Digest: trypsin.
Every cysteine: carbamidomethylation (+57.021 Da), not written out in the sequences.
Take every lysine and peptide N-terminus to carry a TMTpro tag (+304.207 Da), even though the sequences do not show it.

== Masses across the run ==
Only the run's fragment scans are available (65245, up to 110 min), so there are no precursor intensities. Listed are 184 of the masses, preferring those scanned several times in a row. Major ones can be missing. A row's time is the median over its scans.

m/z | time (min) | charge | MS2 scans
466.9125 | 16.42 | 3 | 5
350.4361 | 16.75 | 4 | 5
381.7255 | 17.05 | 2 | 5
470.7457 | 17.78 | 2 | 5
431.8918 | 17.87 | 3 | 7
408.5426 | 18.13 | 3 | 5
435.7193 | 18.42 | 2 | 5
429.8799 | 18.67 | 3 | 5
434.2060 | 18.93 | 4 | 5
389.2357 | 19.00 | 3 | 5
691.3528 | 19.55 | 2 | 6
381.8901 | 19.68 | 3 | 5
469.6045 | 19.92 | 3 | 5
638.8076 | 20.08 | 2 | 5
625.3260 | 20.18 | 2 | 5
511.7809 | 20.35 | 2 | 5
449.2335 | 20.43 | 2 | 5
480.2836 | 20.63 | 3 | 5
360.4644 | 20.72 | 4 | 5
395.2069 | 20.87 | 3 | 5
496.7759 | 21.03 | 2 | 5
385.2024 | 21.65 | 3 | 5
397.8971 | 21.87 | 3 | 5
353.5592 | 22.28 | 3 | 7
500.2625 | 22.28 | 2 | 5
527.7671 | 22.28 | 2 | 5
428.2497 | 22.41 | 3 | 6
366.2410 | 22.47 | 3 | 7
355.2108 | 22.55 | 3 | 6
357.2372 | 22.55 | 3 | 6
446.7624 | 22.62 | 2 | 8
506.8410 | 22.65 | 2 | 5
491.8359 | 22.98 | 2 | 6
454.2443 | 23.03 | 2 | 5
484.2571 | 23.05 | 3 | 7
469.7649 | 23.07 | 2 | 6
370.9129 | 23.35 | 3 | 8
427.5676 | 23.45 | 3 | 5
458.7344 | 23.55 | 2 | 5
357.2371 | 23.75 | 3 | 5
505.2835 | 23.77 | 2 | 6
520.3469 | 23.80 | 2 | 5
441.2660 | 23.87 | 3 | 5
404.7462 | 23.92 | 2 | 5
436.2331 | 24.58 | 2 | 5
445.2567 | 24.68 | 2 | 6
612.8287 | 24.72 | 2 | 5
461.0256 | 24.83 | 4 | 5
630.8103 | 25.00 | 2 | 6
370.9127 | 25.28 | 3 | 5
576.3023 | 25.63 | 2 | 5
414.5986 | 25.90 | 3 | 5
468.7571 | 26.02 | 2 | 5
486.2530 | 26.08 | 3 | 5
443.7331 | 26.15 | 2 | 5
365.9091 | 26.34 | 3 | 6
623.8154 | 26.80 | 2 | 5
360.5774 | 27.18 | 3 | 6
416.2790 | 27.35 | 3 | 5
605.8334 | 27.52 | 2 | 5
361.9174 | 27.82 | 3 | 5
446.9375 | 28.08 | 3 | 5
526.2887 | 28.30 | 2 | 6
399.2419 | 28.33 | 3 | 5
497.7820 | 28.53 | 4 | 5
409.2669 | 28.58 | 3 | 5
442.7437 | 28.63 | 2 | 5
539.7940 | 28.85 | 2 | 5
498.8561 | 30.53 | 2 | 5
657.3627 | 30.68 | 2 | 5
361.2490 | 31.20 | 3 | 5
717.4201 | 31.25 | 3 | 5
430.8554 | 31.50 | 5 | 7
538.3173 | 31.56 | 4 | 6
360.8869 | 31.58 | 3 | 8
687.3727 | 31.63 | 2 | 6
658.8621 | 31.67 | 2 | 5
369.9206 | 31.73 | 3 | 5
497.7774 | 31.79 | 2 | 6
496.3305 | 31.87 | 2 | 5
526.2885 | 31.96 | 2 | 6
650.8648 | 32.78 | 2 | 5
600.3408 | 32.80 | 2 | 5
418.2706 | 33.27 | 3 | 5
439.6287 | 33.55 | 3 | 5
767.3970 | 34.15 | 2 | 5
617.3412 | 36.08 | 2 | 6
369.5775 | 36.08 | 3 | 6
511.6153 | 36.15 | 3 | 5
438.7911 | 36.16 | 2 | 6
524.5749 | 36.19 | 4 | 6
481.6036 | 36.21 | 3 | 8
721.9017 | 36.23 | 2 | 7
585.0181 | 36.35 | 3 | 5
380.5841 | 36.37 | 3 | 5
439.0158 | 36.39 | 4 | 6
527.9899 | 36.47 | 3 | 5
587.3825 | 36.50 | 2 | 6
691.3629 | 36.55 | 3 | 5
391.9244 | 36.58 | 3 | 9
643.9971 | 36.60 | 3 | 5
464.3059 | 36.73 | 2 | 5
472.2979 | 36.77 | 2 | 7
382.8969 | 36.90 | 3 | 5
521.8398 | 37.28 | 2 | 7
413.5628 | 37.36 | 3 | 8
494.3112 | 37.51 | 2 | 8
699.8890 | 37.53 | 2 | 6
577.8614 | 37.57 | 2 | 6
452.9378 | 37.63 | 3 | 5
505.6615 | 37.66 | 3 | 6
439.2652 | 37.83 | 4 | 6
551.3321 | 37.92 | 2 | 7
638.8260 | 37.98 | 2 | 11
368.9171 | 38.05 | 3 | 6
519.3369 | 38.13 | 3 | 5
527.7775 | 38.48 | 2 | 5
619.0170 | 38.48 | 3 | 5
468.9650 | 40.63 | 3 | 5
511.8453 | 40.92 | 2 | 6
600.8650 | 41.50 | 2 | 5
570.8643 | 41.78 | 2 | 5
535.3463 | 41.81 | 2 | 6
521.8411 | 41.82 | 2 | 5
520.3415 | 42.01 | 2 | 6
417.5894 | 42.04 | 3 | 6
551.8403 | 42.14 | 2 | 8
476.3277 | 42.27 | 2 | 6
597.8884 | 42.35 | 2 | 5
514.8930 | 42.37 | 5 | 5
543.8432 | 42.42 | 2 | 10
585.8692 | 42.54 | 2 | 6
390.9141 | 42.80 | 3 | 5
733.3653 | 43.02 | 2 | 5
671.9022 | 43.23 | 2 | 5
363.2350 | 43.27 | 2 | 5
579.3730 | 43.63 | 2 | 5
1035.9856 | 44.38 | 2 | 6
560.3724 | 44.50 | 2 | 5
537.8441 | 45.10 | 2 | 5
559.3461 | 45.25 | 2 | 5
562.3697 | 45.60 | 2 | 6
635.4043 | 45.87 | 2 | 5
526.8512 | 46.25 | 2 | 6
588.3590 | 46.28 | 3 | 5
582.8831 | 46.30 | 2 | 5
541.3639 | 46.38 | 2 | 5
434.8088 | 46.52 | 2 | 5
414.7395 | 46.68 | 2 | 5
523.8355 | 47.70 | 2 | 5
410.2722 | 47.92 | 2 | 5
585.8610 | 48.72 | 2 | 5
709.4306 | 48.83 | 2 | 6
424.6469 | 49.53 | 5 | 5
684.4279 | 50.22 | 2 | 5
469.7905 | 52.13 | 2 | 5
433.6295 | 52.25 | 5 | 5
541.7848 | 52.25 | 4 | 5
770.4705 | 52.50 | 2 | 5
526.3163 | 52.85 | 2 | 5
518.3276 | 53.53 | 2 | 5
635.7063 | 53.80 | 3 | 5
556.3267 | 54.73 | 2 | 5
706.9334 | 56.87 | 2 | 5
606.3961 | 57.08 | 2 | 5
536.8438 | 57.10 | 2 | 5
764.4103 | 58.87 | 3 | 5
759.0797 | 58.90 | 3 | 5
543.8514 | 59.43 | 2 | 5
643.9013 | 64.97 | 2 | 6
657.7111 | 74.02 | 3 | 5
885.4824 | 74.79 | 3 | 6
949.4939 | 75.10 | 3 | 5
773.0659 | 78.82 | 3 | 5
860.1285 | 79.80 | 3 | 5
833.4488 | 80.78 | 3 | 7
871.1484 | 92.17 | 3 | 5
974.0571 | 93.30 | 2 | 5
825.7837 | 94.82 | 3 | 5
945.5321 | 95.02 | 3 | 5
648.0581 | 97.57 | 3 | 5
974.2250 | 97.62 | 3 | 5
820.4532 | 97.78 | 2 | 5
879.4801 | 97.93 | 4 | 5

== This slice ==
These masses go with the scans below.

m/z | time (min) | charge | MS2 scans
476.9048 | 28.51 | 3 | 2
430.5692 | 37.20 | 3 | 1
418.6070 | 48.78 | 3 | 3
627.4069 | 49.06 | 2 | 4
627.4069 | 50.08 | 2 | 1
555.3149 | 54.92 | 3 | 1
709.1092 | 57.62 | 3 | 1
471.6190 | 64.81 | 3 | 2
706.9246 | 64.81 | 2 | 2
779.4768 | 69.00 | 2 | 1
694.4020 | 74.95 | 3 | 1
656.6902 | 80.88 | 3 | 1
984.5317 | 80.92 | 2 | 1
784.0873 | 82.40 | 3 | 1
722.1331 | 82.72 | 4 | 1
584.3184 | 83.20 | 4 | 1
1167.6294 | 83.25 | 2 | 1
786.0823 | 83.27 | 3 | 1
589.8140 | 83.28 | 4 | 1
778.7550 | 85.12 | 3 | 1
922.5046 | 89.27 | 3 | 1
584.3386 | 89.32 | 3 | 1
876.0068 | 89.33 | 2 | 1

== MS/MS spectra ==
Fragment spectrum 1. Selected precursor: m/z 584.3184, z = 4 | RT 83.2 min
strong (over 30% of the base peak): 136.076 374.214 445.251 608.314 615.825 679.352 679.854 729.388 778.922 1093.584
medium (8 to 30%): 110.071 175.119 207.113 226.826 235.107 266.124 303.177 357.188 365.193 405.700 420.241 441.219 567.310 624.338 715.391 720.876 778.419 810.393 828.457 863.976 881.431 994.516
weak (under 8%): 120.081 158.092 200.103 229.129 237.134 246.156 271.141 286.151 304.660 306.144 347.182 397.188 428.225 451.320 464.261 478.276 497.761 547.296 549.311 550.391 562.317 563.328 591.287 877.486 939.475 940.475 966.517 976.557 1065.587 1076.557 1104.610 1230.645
Assignment: DFNEALVHQVVVAYAAGAR
Est. probability: 0.99
What each peak is: y1 = 175.12 | y2 = 246.16 | y3 = 303.18 | y4 = 374.21 | y5 = 445.25 | y6 = 608.31 | y6++ = 304.66 | y7 = 679.35 | y8 = 778.42 | y9 = 877.49 | y10 = 976.56 | y11 = 1104.61 | b1 = 420.24 | b2 = 567.31 | b4 = 810.39 | b5 = 881.43 | b6 = 994.52 | b7 = 1093.58 | b8 = 1230.65 | b8++ = 615.83 | b9++ = 679.85 | b10++ = 729.39 | b11++ = 778.92 | b12++ = 828.46 | b13++ = 863.98 | y1-NH3 = 158.09 | y2-NH3 = 229.13 | y3-NH3 = 286.15 | y4-NH3 = 357.19 | y5-NH3 = 428.23 | y6-NH3 = 591.29 | b7-NH3 = 1076.56 | b10-NH3++ = 720.88 | a6 = 966.52 | a7 = 1065.59 | internal AAG = 200.10 | internal AY-CO = 207.11 | internal AY = 235.11 | internal VH = 237.13 | internal HQ = 266.12 | internal AAGA = 271.14 | internal AYA = 306.14 | internal VHQ = 365.19 | internal VHQV = 464.26 | internal LVHQ = 478.28 | immonium H = 110.07 | immonium F = 120.08 | immonium Y = 136.08

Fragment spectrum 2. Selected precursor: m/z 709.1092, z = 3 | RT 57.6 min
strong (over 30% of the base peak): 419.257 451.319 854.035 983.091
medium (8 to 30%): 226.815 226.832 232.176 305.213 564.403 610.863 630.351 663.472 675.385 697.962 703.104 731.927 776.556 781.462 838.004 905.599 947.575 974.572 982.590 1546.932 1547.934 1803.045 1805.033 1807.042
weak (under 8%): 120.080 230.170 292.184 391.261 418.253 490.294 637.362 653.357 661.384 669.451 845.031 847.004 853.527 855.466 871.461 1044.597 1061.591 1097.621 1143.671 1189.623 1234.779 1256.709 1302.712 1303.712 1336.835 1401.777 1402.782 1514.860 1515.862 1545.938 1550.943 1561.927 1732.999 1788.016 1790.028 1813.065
Assignment: NPNTGKEIVIK
Est. probability: 0.99
What each peak is: y1 = 451.32 | y2 = 564.40 | y3 = 663.47 | y4 = 776.56 | y5 = 905.60 | y6++ = 669.45 | y7++ = 697.96 | y10++ = 854.04 | b1 = 419.26 | b3 = 630.35 | b6++ = 610.86 | b7++ = 675.39 | b8++ = 731.93 | b9 = 1561.93 | b9++ = 781.46 | b10++ = 838.00 | y10-H2O++ = 845.03 | a1 = 391.26 | precursor-H2O+++ = 703.10 | whole tag = 305.21

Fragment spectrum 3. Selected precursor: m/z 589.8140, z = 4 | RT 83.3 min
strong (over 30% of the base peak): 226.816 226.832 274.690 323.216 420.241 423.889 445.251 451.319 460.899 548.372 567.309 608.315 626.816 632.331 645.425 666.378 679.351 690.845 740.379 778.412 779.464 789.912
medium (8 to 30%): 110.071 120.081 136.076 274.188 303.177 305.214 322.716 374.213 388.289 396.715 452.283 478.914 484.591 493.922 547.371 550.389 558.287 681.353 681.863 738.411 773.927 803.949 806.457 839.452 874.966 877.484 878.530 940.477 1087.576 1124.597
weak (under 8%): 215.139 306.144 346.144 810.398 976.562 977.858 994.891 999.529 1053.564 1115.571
Assignment: unidentified

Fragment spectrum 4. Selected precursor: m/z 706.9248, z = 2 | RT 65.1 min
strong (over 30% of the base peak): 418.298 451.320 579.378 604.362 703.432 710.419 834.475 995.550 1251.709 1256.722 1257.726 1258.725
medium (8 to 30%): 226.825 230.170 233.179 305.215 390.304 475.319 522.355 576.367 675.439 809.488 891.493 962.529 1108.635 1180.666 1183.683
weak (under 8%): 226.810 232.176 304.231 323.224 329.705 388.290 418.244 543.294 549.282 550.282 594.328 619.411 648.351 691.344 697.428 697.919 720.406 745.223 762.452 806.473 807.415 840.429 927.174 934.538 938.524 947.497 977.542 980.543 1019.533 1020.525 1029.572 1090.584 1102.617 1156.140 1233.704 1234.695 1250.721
Assignment: LGEVMGAK
Est. probability: 0.99
What each peak is: y1 = 451.32 | y2 = 522.36 | y3 = 579.38 | y4 = 710.42 | y5 = 809.49 | y6 = 938.52 | y7 = 995.55 | b1 = 418.30 | b2 = 475.32 | b3 = 604.36 | b4 = 703.43 | b5 = 834.48 | b6 = 891.49 | b7 = 962.53 | y7-H2O = 977.54 | a1 = 390.30 | a3 = 576.37 | a4 = 675.44 | a5 = 806.47 | a7 = 934.54 | precursor-H2O++ = 697.92 | whole tag = 305.22

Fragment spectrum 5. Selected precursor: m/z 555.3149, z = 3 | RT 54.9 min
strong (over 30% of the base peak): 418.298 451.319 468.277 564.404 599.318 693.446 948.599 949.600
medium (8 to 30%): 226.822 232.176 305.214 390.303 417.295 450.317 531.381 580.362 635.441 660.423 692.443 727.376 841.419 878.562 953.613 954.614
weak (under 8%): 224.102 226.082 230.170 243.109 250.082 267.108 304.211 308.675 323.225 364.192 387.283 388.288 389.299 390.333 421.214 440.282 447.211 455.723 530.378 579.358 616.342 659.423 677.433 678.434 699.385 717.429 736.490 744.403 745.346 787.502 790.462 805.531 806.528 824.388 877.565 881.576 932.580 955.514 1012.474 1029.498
Assignment: YMQNSTALK
Est. probability: 0.99
What each peak is: y1 = 451.32 | y2 = 564.40 | y3 = 635.44 | y4 = 736.49 | b1 = 468.28 | b2 = 599.32 | b3 = 727.38 | b4 = 841.42 | b6 = 1029.50 | b4-NH3 = 824.39 | b6-NH3 = 1012.47 | a1 = 440.28 | a3 = 699.39 | whole tag = 305.21

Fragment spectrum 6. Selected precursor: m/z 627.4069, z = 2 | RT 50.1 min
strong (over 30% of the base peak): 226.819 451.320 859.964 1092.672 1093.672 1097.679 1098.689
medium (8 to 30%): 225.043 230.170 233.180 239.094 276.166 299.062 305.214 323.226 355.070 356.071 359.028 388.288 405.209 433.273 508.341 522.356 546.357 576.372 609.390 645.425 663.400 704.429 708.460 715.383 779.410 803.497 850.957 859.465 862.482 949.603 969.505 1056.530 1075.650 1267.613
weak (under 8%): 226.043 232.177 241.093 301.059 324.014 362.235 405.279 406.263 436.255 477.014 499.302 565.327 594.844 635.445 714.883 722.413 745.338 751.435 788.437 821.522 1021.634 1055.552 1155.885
Assignment: GAIVTGK
Est. probability: 0.99
What each peak is: y1 = 451.32 | y2 = 508.34 | y3 = 609.39 | y4 = 708.46 | b1 = 362.24 | b2 = 433.27 | b3 = 546.36 | b4 = 645.43 | b6 = 803.50 | a2 = 405.28 | whole tag = 305.21

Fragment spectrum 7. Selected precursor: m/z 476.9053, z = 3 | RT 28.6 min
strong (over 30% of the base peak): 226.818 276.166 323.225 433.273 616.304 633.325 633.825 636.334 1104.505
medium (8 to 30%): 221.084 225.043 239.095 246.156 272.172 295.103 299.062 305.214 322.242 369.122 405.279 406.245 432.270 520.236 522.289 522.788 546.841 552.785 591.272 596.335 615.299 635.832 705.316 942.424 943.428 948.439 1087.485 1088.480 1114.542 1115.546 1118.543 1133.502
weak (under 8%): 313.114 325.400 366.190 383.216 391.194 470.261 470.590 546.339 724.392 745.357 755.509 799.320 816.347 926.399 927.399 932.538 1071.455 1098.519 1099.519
Assignment: QYQNAEDTR
Est. probability: 0.99
What each peak is: y2 = 276.17 | y3 = 391.19 | y4 = 520.24 | y5 = 591.27 | y6 = 705.32 | b1 = 433.27 | b2 = 596.34 | b3 = 724.39 | y7-NH3 = 816.35 | a1 = 405.28 | whole tag = 305.21

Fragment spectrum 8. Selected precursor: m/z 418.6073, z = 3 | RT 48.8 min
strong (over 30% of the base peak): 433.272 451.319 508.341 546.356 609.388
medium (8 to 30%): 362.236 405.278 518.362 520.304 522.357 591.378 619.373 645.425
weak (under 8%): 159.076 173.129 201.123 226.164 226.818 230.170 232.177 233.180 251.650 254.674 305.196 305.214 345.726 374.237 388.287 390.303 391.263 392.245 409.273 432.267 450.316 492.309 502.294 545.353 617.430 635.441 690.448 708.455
The same neutral mass as scan 6, at another charge. Shared peaks include scan 6's b1, b2, b3, b4, y1, y2, y3 and y4.
Assignment: GAIVTGK
Est. probability: 0.99
What each peak is: y1 = 451.32 | y1++ = 226.16 | y2 = 508.34 | y2++ = 254.67 | y3 = 609.39 | y3++ = 305.20 | y4 = 708.46 | b1 = 362.24 | b2 = 433.27 | b3 = 546.36 | b4 = 645.43 | y3-H2O = 591.38 | y4-H2O = 690.45 | y4-H2O++ = 345.73 | a2 = 405.28 | a3 = 518.36 | a4 = 617.43 | internal TG = 159.08 | internal VT-CO = 173.13 | internal VT = 201.12 | whole tag = 305.21

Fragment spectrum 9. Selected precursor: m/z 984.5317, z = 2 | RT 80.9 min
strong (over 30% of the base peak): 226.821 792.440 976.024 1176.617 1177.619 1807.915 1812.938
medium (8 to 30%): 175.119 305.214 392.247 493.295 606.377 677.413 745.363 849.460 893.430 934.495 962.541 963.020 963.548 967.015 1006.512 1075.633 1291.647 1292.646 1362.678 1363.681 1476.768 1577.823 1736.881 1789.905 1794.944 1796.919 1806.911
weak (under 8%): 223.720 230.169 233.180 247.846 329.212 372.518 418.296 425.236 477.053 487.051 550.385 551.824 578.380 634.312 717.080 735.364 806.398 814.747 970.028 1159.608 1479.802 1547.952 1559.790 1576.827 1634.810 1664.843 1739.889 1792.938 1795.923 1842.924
Assignment: STLADGLLSATGSLSDR
Est. probability: 0.99
What each peak is: y1 = 175.12 | y6 = 634.31 | y7 = 735.36 | y8 = 806.40 | y9 = 893.43 | y10 = 1006.51 | y12 = 1176.62 | y13 = 1291.65 | y14 = 1362.68 | y16 = 1576.83 | b1 = 392.25 | b2 = 493.30 | b3 = 606.38 | b4 = 677.41 | b5 = 792.44 | b6 = 849.46 | b7 = 962.54 | b8 = 1075.63 | y16-NH3 = 1559.79 | a3 = 578.38 | precursor-NH3++ = 976.02 | whole tag = 305.21 | y12 13C = 1177.62 | y13 13C = 1292.65 | y14 13C = 1363.68

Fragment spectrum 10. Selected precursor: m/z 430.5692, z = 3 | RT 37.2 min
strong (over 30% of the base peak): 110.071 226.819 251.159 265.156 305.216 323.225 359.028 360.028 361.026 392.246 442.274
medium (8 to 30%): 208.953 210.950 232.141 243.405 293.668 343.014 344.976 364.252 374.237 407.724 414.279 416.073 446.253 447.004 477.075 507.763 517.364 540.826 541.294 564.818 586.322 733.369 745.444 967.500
Assignment: no reliable match

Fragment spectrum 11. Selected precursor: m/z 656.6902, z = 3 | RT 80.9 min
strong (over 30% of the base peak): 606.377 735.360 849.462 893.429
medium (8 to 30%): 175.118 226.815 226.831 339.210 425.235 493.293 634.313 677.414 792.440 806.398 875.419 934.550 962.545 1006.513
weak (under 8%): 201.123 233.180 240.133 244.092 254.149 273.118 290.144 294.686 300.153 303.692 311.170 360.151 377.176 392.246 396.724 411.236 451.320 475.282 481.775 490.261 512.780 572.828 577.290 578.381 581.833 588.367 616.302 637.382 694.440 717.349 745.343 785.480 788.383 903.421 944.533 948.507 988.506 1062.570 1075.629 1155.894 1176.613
Same neutral mass as scan 9, in a different charge state and at about the same time. Recurring here: that scan's b8, y1, y6, y7, y8, y9, y10 and y12.
Assignment: STLADGLLSATGSLSDR
Est. probability: 0.99
What each peak is: y1 = 175.12 | y2 = 290.14 | y3 = 377.18 | y4 = 490.26 | y5 = 577.29 | y6 = 634.31 | y7 = 735.36 | y8 = 806.40 | y9 = 893.43 | y10 = 1006.51 | y12 = 1176.61 | b1 = 392.25 | b2 = 493.29 | b3 = 606.38 | b4 = 677.41 | b5 = 792.44 | b6 = 849.46 | b7 = 962.55 | b8 = 1075.63 | y2-NH3 = 273.12 | y3-NH3 = 360.15 | y6-H2O = 616.30 | y7-H2O = 717.35 | y8-H2O = 788.38 | y9-H2O = 875.42 | y10-H2O = 988.51 | b2-H2O = 475.28 | b3-H2O = 588.37 | b7-H2O = 944.53 | a3 = 578.38 | a7 = 934.55 | internal LS = 201.12 | internal ADG = 244.09 | internal LAD = 300.15

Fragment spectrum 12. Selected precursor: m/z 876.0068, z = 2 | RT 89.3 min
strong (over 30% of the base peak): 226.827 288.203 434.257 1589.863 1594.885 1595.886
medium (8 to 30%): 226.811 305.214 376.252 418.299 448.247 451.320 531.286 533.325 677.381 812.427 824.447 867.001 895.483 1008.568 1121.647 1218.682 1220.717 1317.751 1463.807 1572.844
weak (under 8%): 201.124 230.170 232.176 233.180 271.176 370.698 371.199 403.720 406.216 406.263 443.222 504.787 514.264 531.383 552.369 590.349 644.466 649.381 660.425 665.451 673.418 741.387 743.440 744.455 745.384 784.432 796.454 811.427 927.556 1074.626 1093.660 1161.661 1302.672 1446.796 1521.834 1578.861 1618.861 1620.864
Assignment: EVGSFALLVAGDLR
Est. probability: 0.99
What each peak is: y2 = 288.20 | y5 = 531.29 | y7 = 743.44 | y9 = 927.56 | y10 = 1074.63 | y11 = 1161.66 | y12 = 1218.68 | y13 = 1317.75 | b1 = 434.26 | b2 = 533.33 | b3 = 590.35 | b4 = 677.38 | b5 = 824.45 | b6 = 895.48 | b7 = 1008.57 | b8 = 1121.65 | b9 = 1220.72 | b12 = 1463.81 | y2-NH3 = 271.18 | y4-NH3 = 443.22 | y5-NH3 = 514.26 | a1 = 406.26 | a4 = 649.38 | a5 = 796.45 | a8 = 1093.66 | precursor-H2O++ = 867.00 | whole tag = 305.21

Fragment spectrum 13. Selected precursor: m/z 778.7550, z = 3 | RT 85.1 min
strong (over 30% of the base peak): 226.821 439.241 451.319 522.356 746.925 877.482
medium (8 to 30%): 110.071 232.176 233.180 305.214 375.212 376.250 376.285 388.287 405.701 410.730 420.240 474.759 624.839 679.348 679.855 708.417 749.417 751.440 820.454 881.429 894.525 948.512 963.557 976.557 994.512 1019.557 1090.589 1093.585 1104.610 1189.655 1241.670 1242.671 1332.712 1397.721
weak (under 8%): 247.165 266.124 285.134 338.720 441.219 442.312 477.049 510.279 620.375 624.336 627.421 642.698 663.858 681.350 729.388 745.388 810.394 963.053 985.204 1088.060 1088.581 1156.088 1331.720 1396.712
The same neutral mass as scan 1, in a different charge state, but 2 min later. The peaks in common include that scan's b6, b7, b9++, b10++, y7, y9, y10 and y11.
Assignment: DFNEALVHQVVVAYAAGAR
Est. probability: 0.99
What each peak is: y7 = 679.35 | y9 = 877.48 | y9++ = 439.24 | y10 = 976.56 | y11 = 1104.61 | y12 = 1241.67 | b1 = 420.24 | b3 = 681.35 | b4 = 810.39 | b5 = 881.43 | b6 = 994.51 | b7 = 1093.59 | b9++ = 679.86 | b10++ = 729.39 | immonium H = 110.07 | whole tag = 305.21 | y12 13C = 1242.67

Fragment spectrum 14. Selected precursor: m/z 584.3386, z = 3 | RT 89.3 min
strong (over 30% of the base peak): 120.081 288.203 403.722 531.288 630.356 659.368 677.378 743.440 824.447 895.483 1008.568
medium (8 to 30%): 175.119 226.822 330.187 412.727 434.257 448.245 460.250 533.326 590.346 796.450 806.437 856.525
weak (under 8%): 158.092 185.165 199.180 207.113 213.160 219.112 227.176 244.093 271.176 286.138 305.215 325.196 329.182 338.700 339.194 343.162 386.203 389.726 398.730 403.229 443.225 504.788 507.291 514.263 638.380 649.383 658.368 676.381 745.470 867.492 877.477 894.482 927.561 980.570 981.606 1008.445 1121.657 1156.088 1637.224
The same neutral mass as scan 12, in a different charge state and at about the same time. Recurring here: that scan's b5, b6, b7, b8, y2, y5, y7 and y9.
Assignment: EVGSFALLVAGDLR
Est. probability: 0.99
What each peak is: y1 = 175.12 | y2 = 288.20 | y3 = 403.23 | y4 = 460.25 | y5 = 531.29 | y6 = 630.36 | y7 = 743.44 | y8 = 856.53 | y9 = 927.56 | b1 = 434.26 | b2 = 533.33 | b3 = 590.35 | b4 = 677.38 | b5 = 824.45 | b6 = 895.48 | b7 = 1008.57 | b8 = 1121.66 | y1-NH3 = 158.09 | y2-NH3 = 271.18 | y3-NH3 = 386.20 | y4-NH3 = 443.23 | y5-NH3 = 514.26 | b5-H2O = 806.44 | b6-H2O = 877.48 | a4 = 649.38 | a5 = 796.45 | a6 = 867.49 | a7 = 980.57 | internal LV-CO = 185.17 | internal LL-CO = 199.18 | internal LV = 213.16 | internal FA = 219.11 | internal LL = 227.18 | internal AGD = 244.09 | internal GDL = 286.14 | internal VAGD = 343.16 | immonium F = 120.08 | whole tag = 305.22

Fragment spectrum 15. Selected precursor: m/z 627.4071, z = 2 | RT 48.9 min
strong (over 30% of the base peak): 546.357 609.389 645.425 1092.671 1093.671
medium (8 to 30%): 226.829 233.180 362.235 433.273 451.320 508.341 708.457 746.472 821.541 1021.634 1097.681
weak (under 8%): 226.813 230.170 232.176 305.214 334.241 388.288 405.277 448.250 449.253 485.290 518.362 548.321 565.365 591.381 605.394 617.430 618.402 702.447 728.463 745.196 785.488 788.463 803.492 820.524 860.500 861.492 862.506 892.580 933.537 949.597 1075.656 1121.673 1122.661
Same precursor as scan 6. The peaks in common include that scan's b2, b3, b4, b6, y1, y2, y3 and y4.
Assignment: GAIVTGK
Est. probability: 0.99
What each peak is: y1 = 451.32 | y2 = 508.34 | y3 = 609.39 | y4 = 708.46 | y5 = 821.54 | y6 = 892.58 | b1 = 362.24 | b2 = 433.27 | b3 = 546.36 | b4 = 645.43 | b5 = 746.47 | b6 = 803.49 | y3-H2O = 591.38 | b5-H2O = 728.46 | b6-H2O = 785.49 | a1 = 334.24 | a2 = 405.28 | a3 = 518.36 | a4 = 617.43 | precursor-H2O++ = 618.40 | whole tag = 305.21

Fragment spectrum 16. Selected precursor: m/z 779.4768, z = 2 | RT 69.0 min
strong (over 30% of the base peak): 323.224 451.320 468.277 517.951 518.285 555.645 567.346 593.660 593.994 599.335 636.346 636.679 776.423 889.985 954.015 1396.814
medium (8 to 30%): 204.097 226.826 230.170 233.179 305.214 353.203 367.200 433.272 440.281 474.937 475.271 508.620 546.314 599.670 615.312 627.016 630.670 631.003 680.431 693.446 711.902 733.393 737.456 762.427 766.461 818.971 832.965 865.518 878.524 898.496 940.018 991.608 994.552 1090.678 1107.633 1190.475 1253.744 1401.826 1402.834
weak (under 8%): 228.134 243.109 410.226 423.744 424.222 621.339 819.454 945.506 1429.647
Assignment: YVLGQELK
Est. probability: 0.99
What each peak is: y1 = 451.32 | y3 = 693.45 | y5 = 878.52 | y6 = 991.61 | y7 = 1090.68 | b1 = 468.28 | b2 = 567.35 | b3 = 680.43 | b4 = 737.46 | b6 = 994.55 | b7 = 1107.63 | a1 = 440.28 | whole tag = 305.21

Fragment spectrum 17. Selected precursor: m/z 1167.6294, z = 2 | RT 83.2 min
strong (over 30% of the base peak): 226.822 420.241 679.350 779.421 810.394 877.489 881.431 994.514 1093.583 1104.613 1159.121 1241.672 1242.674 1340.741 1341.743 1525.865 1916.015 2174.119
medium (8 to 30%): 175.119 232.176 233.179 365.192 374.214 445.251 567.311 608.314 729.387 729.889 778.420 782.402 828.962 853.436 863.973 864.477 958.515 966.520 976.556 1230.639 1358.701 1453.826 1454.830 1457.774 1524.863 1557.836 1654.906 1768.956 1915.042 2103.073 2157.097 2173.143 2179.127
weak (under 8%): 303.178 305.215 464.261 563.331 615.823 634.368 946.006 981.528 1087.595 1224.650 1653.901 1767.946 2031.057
The same neutral mass as scan 1, in a different charge state and at about the same time. Recurring here: scan 1's y4, y5, y6, y7, y8, y9, y10 and y11.
Assignment: DFNEALVHQVVVAYAAGAR
Est. probability: 0.99
What each peak is: y1 = 175.12 | y3 = 303.18 | y4 = 374.21 | y5 = 445.25 | y6 = 608.31 | y7 = 679.35 | y8 = 778.42 | y9 = 877.49 | y10 = 976.56 | y11 = 1104.61 | y12 = 1241.67 | y13 = 1340.74 | y14 = 1453.83 | y15 = 1524.86 | y16 = 1653.90 | y17 = 1767.95 | b1 = 420.24 | b2 = 567.31 | b4 = 810.39 | b5 = 881.43 | b6 = 994.51 | b7 = 1093.58 | b8 = 1230.64 | b9 = 1358.70 | b10 = 1457.77 | b10++ = 729.39 | b13++ = 863.97 | y11-NH3 = 1087.60 | y12-NH3 = 1224.65 | a4 = 782.40 | a5 = 853.44 | a6 = 966.52 | precursor-NH3++ = 1159.12 | internal VHQ = 365.19 | internal VHQV = 464.26 | whole tag = 305.22 | b10++ 13C = 729.89 | b13++ 13C = 864.48 | y12 13C = 1242.67 | y13 13C = 1341.74 | y14 13C = 1454.83

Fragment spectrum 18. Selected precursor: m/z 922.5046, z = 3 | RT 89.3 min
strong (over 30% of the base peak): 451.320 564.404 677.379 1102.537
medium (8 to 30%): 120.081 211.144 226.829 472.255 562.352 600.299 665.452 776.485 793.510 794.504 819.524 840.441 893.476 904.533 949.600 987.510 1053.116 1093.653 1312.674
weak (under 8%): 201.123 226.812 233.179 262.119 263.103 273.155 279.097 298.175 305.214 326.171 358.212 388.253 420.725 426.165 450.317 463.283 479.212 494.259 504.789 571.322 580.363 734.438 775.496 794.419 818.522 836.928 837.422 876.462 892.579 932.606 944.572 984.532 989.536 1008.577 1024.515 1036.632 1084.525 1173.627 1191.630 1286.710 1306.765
Assignment: GTVDYFDPLFNVGSGVQTIK
Est. probability: 0.99
What each peak is: y1 = 451.32 | y2 = 564.40 | y3 = 665.45 | y4 = 793.51 | y5 = 892.58 | y6 = 949.60 | y7 = 1036.63 | y8 = 1093.65 | y10 = 1306.77 | b2 = 463.28 | b3 = 562.35 | b4 = 677.38 | b5 = 840.44 | b6 = 987.51 | b7 = 1102.54 | b9 = 1312.67 | y4-H2O = 775.50 | y4-NH3 = 776.49 | y4-H2O++ = 388.25 | b7-H2O = 1084.53 | internal TV = 201.12 | internal PL = 211.14 | internal FN = 262.12 | internal FD = 263.10 | internal DY = 279.10 | internal DPL = 326.17 | internal PLF = 358.21 | internal DYF = 426.17 | internal PLFN = 472.26 | internal TVDY = 479.21 | internal PLFNV = 571.32 | immonium F = 120.08 | whole tag = 305.21

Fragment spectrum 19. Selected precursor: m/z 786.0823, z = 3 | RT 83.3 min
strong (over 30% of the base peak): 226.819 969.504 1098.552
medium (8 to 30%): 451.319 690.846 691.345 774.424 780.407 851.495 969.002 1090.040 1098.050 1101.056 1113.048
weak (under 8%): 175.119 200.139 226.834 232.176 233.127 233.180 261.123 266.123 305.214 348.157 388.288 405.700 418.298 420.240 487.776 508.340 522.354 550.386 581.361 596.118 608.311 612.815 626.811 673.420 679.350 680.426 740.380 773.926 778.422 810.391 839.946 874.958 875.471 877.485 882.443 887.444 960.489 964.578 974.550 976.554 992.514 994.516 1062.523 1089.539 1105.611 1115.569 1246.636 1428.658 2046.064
Assignment: none found

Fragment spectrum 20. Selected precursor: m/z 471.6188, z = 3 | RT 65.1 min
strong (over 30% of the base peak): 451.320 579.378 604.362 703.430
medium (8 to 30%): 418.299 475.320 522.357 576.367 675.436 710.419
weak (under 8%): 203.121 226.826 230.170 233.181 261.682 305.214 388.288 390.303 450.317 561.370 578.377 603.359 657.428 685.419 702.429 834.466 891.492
Same neutral mass as scan 4, at another charge and at about the same time. Shared peaks include that scan's b3, b4, b5, b6, y1, y2, y3 and y4.
Assignment: LGEVMGAK
Est. probability: 0.99
What each peak is: y1 = 451.32 | y2 = 522.36 | y2++ = 261.68 | y3 = 579.38 | y4 = 710.42 | b1 = 418.30 | b2 = 475.32 | b3 = 604.36 | b4 = 703.43 | b5 = 834.47 | b6 = 891.49 | y3-H2O = 561.37 | b4-H2O = 685.42 | a1 = 390.30 | a3 = 576.37 | a4 = 675.44 | whole tag = 305.21

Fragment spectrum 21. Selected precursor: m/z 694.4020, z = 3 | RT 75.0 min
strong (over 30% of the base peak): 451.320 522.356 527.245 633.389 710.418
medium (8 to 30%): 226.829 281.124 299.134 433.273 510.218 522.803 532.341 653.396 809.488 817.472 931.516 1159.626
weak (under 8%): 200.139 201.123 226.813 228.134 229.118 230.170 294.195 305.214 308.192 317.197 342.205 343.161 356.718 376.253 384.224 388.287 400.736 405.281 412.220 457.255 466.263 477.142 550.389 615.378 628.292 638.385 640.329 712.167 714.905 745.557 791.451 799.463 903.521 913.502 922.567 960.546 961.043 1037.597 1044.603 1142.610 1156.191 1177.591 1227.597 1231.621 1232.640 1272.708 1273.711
Assignment: QVTPSNIDLVGMAK
Est. probability: 0.99
What each peak is: y1 = 451.32 | y2 = 522.36 | y3 = 653.40 | y4 = 710.42 | y5 = 809.49 | y6 = 922.57 | y7 = 1037.60 | b1 = 433.27 | b2 = 532.34 | b3 = 633.39 | b5 = 817.47 | b6 = 931.52 | b7 = 1044.60 | b8 = 1159.63 | b9 = 1272.71 | b3-H2O = 615.38 | b5-H2O = 799.46 | b6-H2O = 913.50 | b8-NH3 = 1142.61 | a1 = 405.28 | a6 = 903.52 | internal NI-CO = 200.14 | internal VT = 201.12 | internal NI = 228.13 | internal ID = 229.12 | internal PSN-H2O = 281.12 | internal PSN = 299.13 | internal IDL = 342.21 | internal NID = 343.16 | internal PSNI = 412.22 | internal PSNID = 527.25 | internal PSNIDL = 640.33 | whole tag = 305.21

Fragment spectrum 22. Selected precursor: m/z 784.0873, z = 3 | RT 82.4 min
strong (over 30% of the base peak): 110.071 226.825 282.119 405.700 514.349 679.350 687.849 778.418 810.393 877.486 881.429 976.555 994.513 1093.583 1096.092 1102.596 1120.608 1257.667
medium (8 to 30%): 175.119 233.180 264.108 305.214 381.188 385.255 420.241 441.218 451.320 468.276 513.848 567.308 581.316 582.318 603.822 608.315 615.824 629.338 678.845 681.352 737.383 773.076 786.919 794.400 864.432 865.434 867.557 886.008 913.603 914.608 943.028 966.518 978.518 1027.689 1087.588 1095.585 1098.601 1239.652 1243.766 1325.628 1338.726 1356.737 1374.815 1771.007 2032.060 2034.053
Assignment: none found

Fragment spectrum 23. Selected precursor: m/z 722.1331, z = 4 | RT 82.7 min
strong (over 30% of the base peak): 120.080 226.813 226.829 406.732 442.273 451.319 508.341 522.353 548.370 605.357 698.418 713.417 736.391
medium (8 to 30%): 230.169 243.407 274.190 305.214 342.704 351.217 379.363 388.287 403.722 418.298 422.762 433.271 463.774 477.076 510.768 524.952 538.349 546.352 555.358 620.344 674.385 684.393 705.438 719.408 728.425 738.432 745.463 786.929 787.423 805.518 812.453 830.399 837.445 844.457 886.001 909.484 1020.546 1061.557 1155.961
Assignment: HLEQLPDLAHNVETFTMD[Dehydrated]GK
Est. probability: 0.90
What each peak is: y1 = 451.32 | y2 = 508.34 | y3 = 605.36 | y4 = 736.39 | y5 = 837.45 | b1 = 442.27 | b2 = 555.36 | b3 = 684.39 | b3++ = 342.70 | b4 = 812.45 | b4++ = 406.73 | b11++ = 786.93 | b11+++ = 524.95 | immonium F = 120.08 | whole tag = 305.21

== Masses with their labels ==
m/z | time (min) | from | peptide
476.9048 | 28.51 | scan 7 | QYQNAEDTR
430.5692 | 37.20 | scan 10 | unknown
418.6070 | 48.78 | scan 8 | GAIVTGK
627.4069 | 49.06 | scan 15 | GAIVTGK
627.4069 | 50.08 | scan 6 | GAIVTGK
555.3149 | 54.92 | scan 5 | YMQNSTALK
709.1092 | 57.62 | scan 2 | NPNTGKEIVIK
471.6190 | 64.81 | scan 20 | LGEVMGAK
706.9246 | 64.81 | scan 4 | LGEVMGAK
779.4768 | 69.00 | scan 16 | YVLGQELK
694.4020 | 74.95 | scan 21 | QVTPSNIDLVGMAK
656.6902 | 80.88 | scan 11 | STLADGLLSATGSLSDR
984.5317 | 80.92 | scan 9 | STLADGLLSATGSLSDR
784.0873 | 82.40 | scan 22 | unknown
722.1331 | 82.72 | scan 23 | HLEQLPDLAHNVETFTMD[Dehydrated]GK
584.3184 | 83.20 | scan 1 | DFNEALVHQVVVAYAAGAR
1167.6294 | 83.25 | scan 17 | DFNEALVHQVVVAYAAGAR
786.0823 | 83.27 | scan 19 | unknown
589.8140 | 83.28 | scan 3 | unknown
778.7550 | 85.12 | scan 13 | DFNEALVHQVVVAYAAGAR
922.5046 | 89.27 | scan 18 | GTVDYFDPLFNVGSGVQTIK
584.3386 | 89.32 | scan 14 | EVGSFALLVAGDLR
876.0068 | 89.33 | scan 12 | EVGSFALLVAGDLR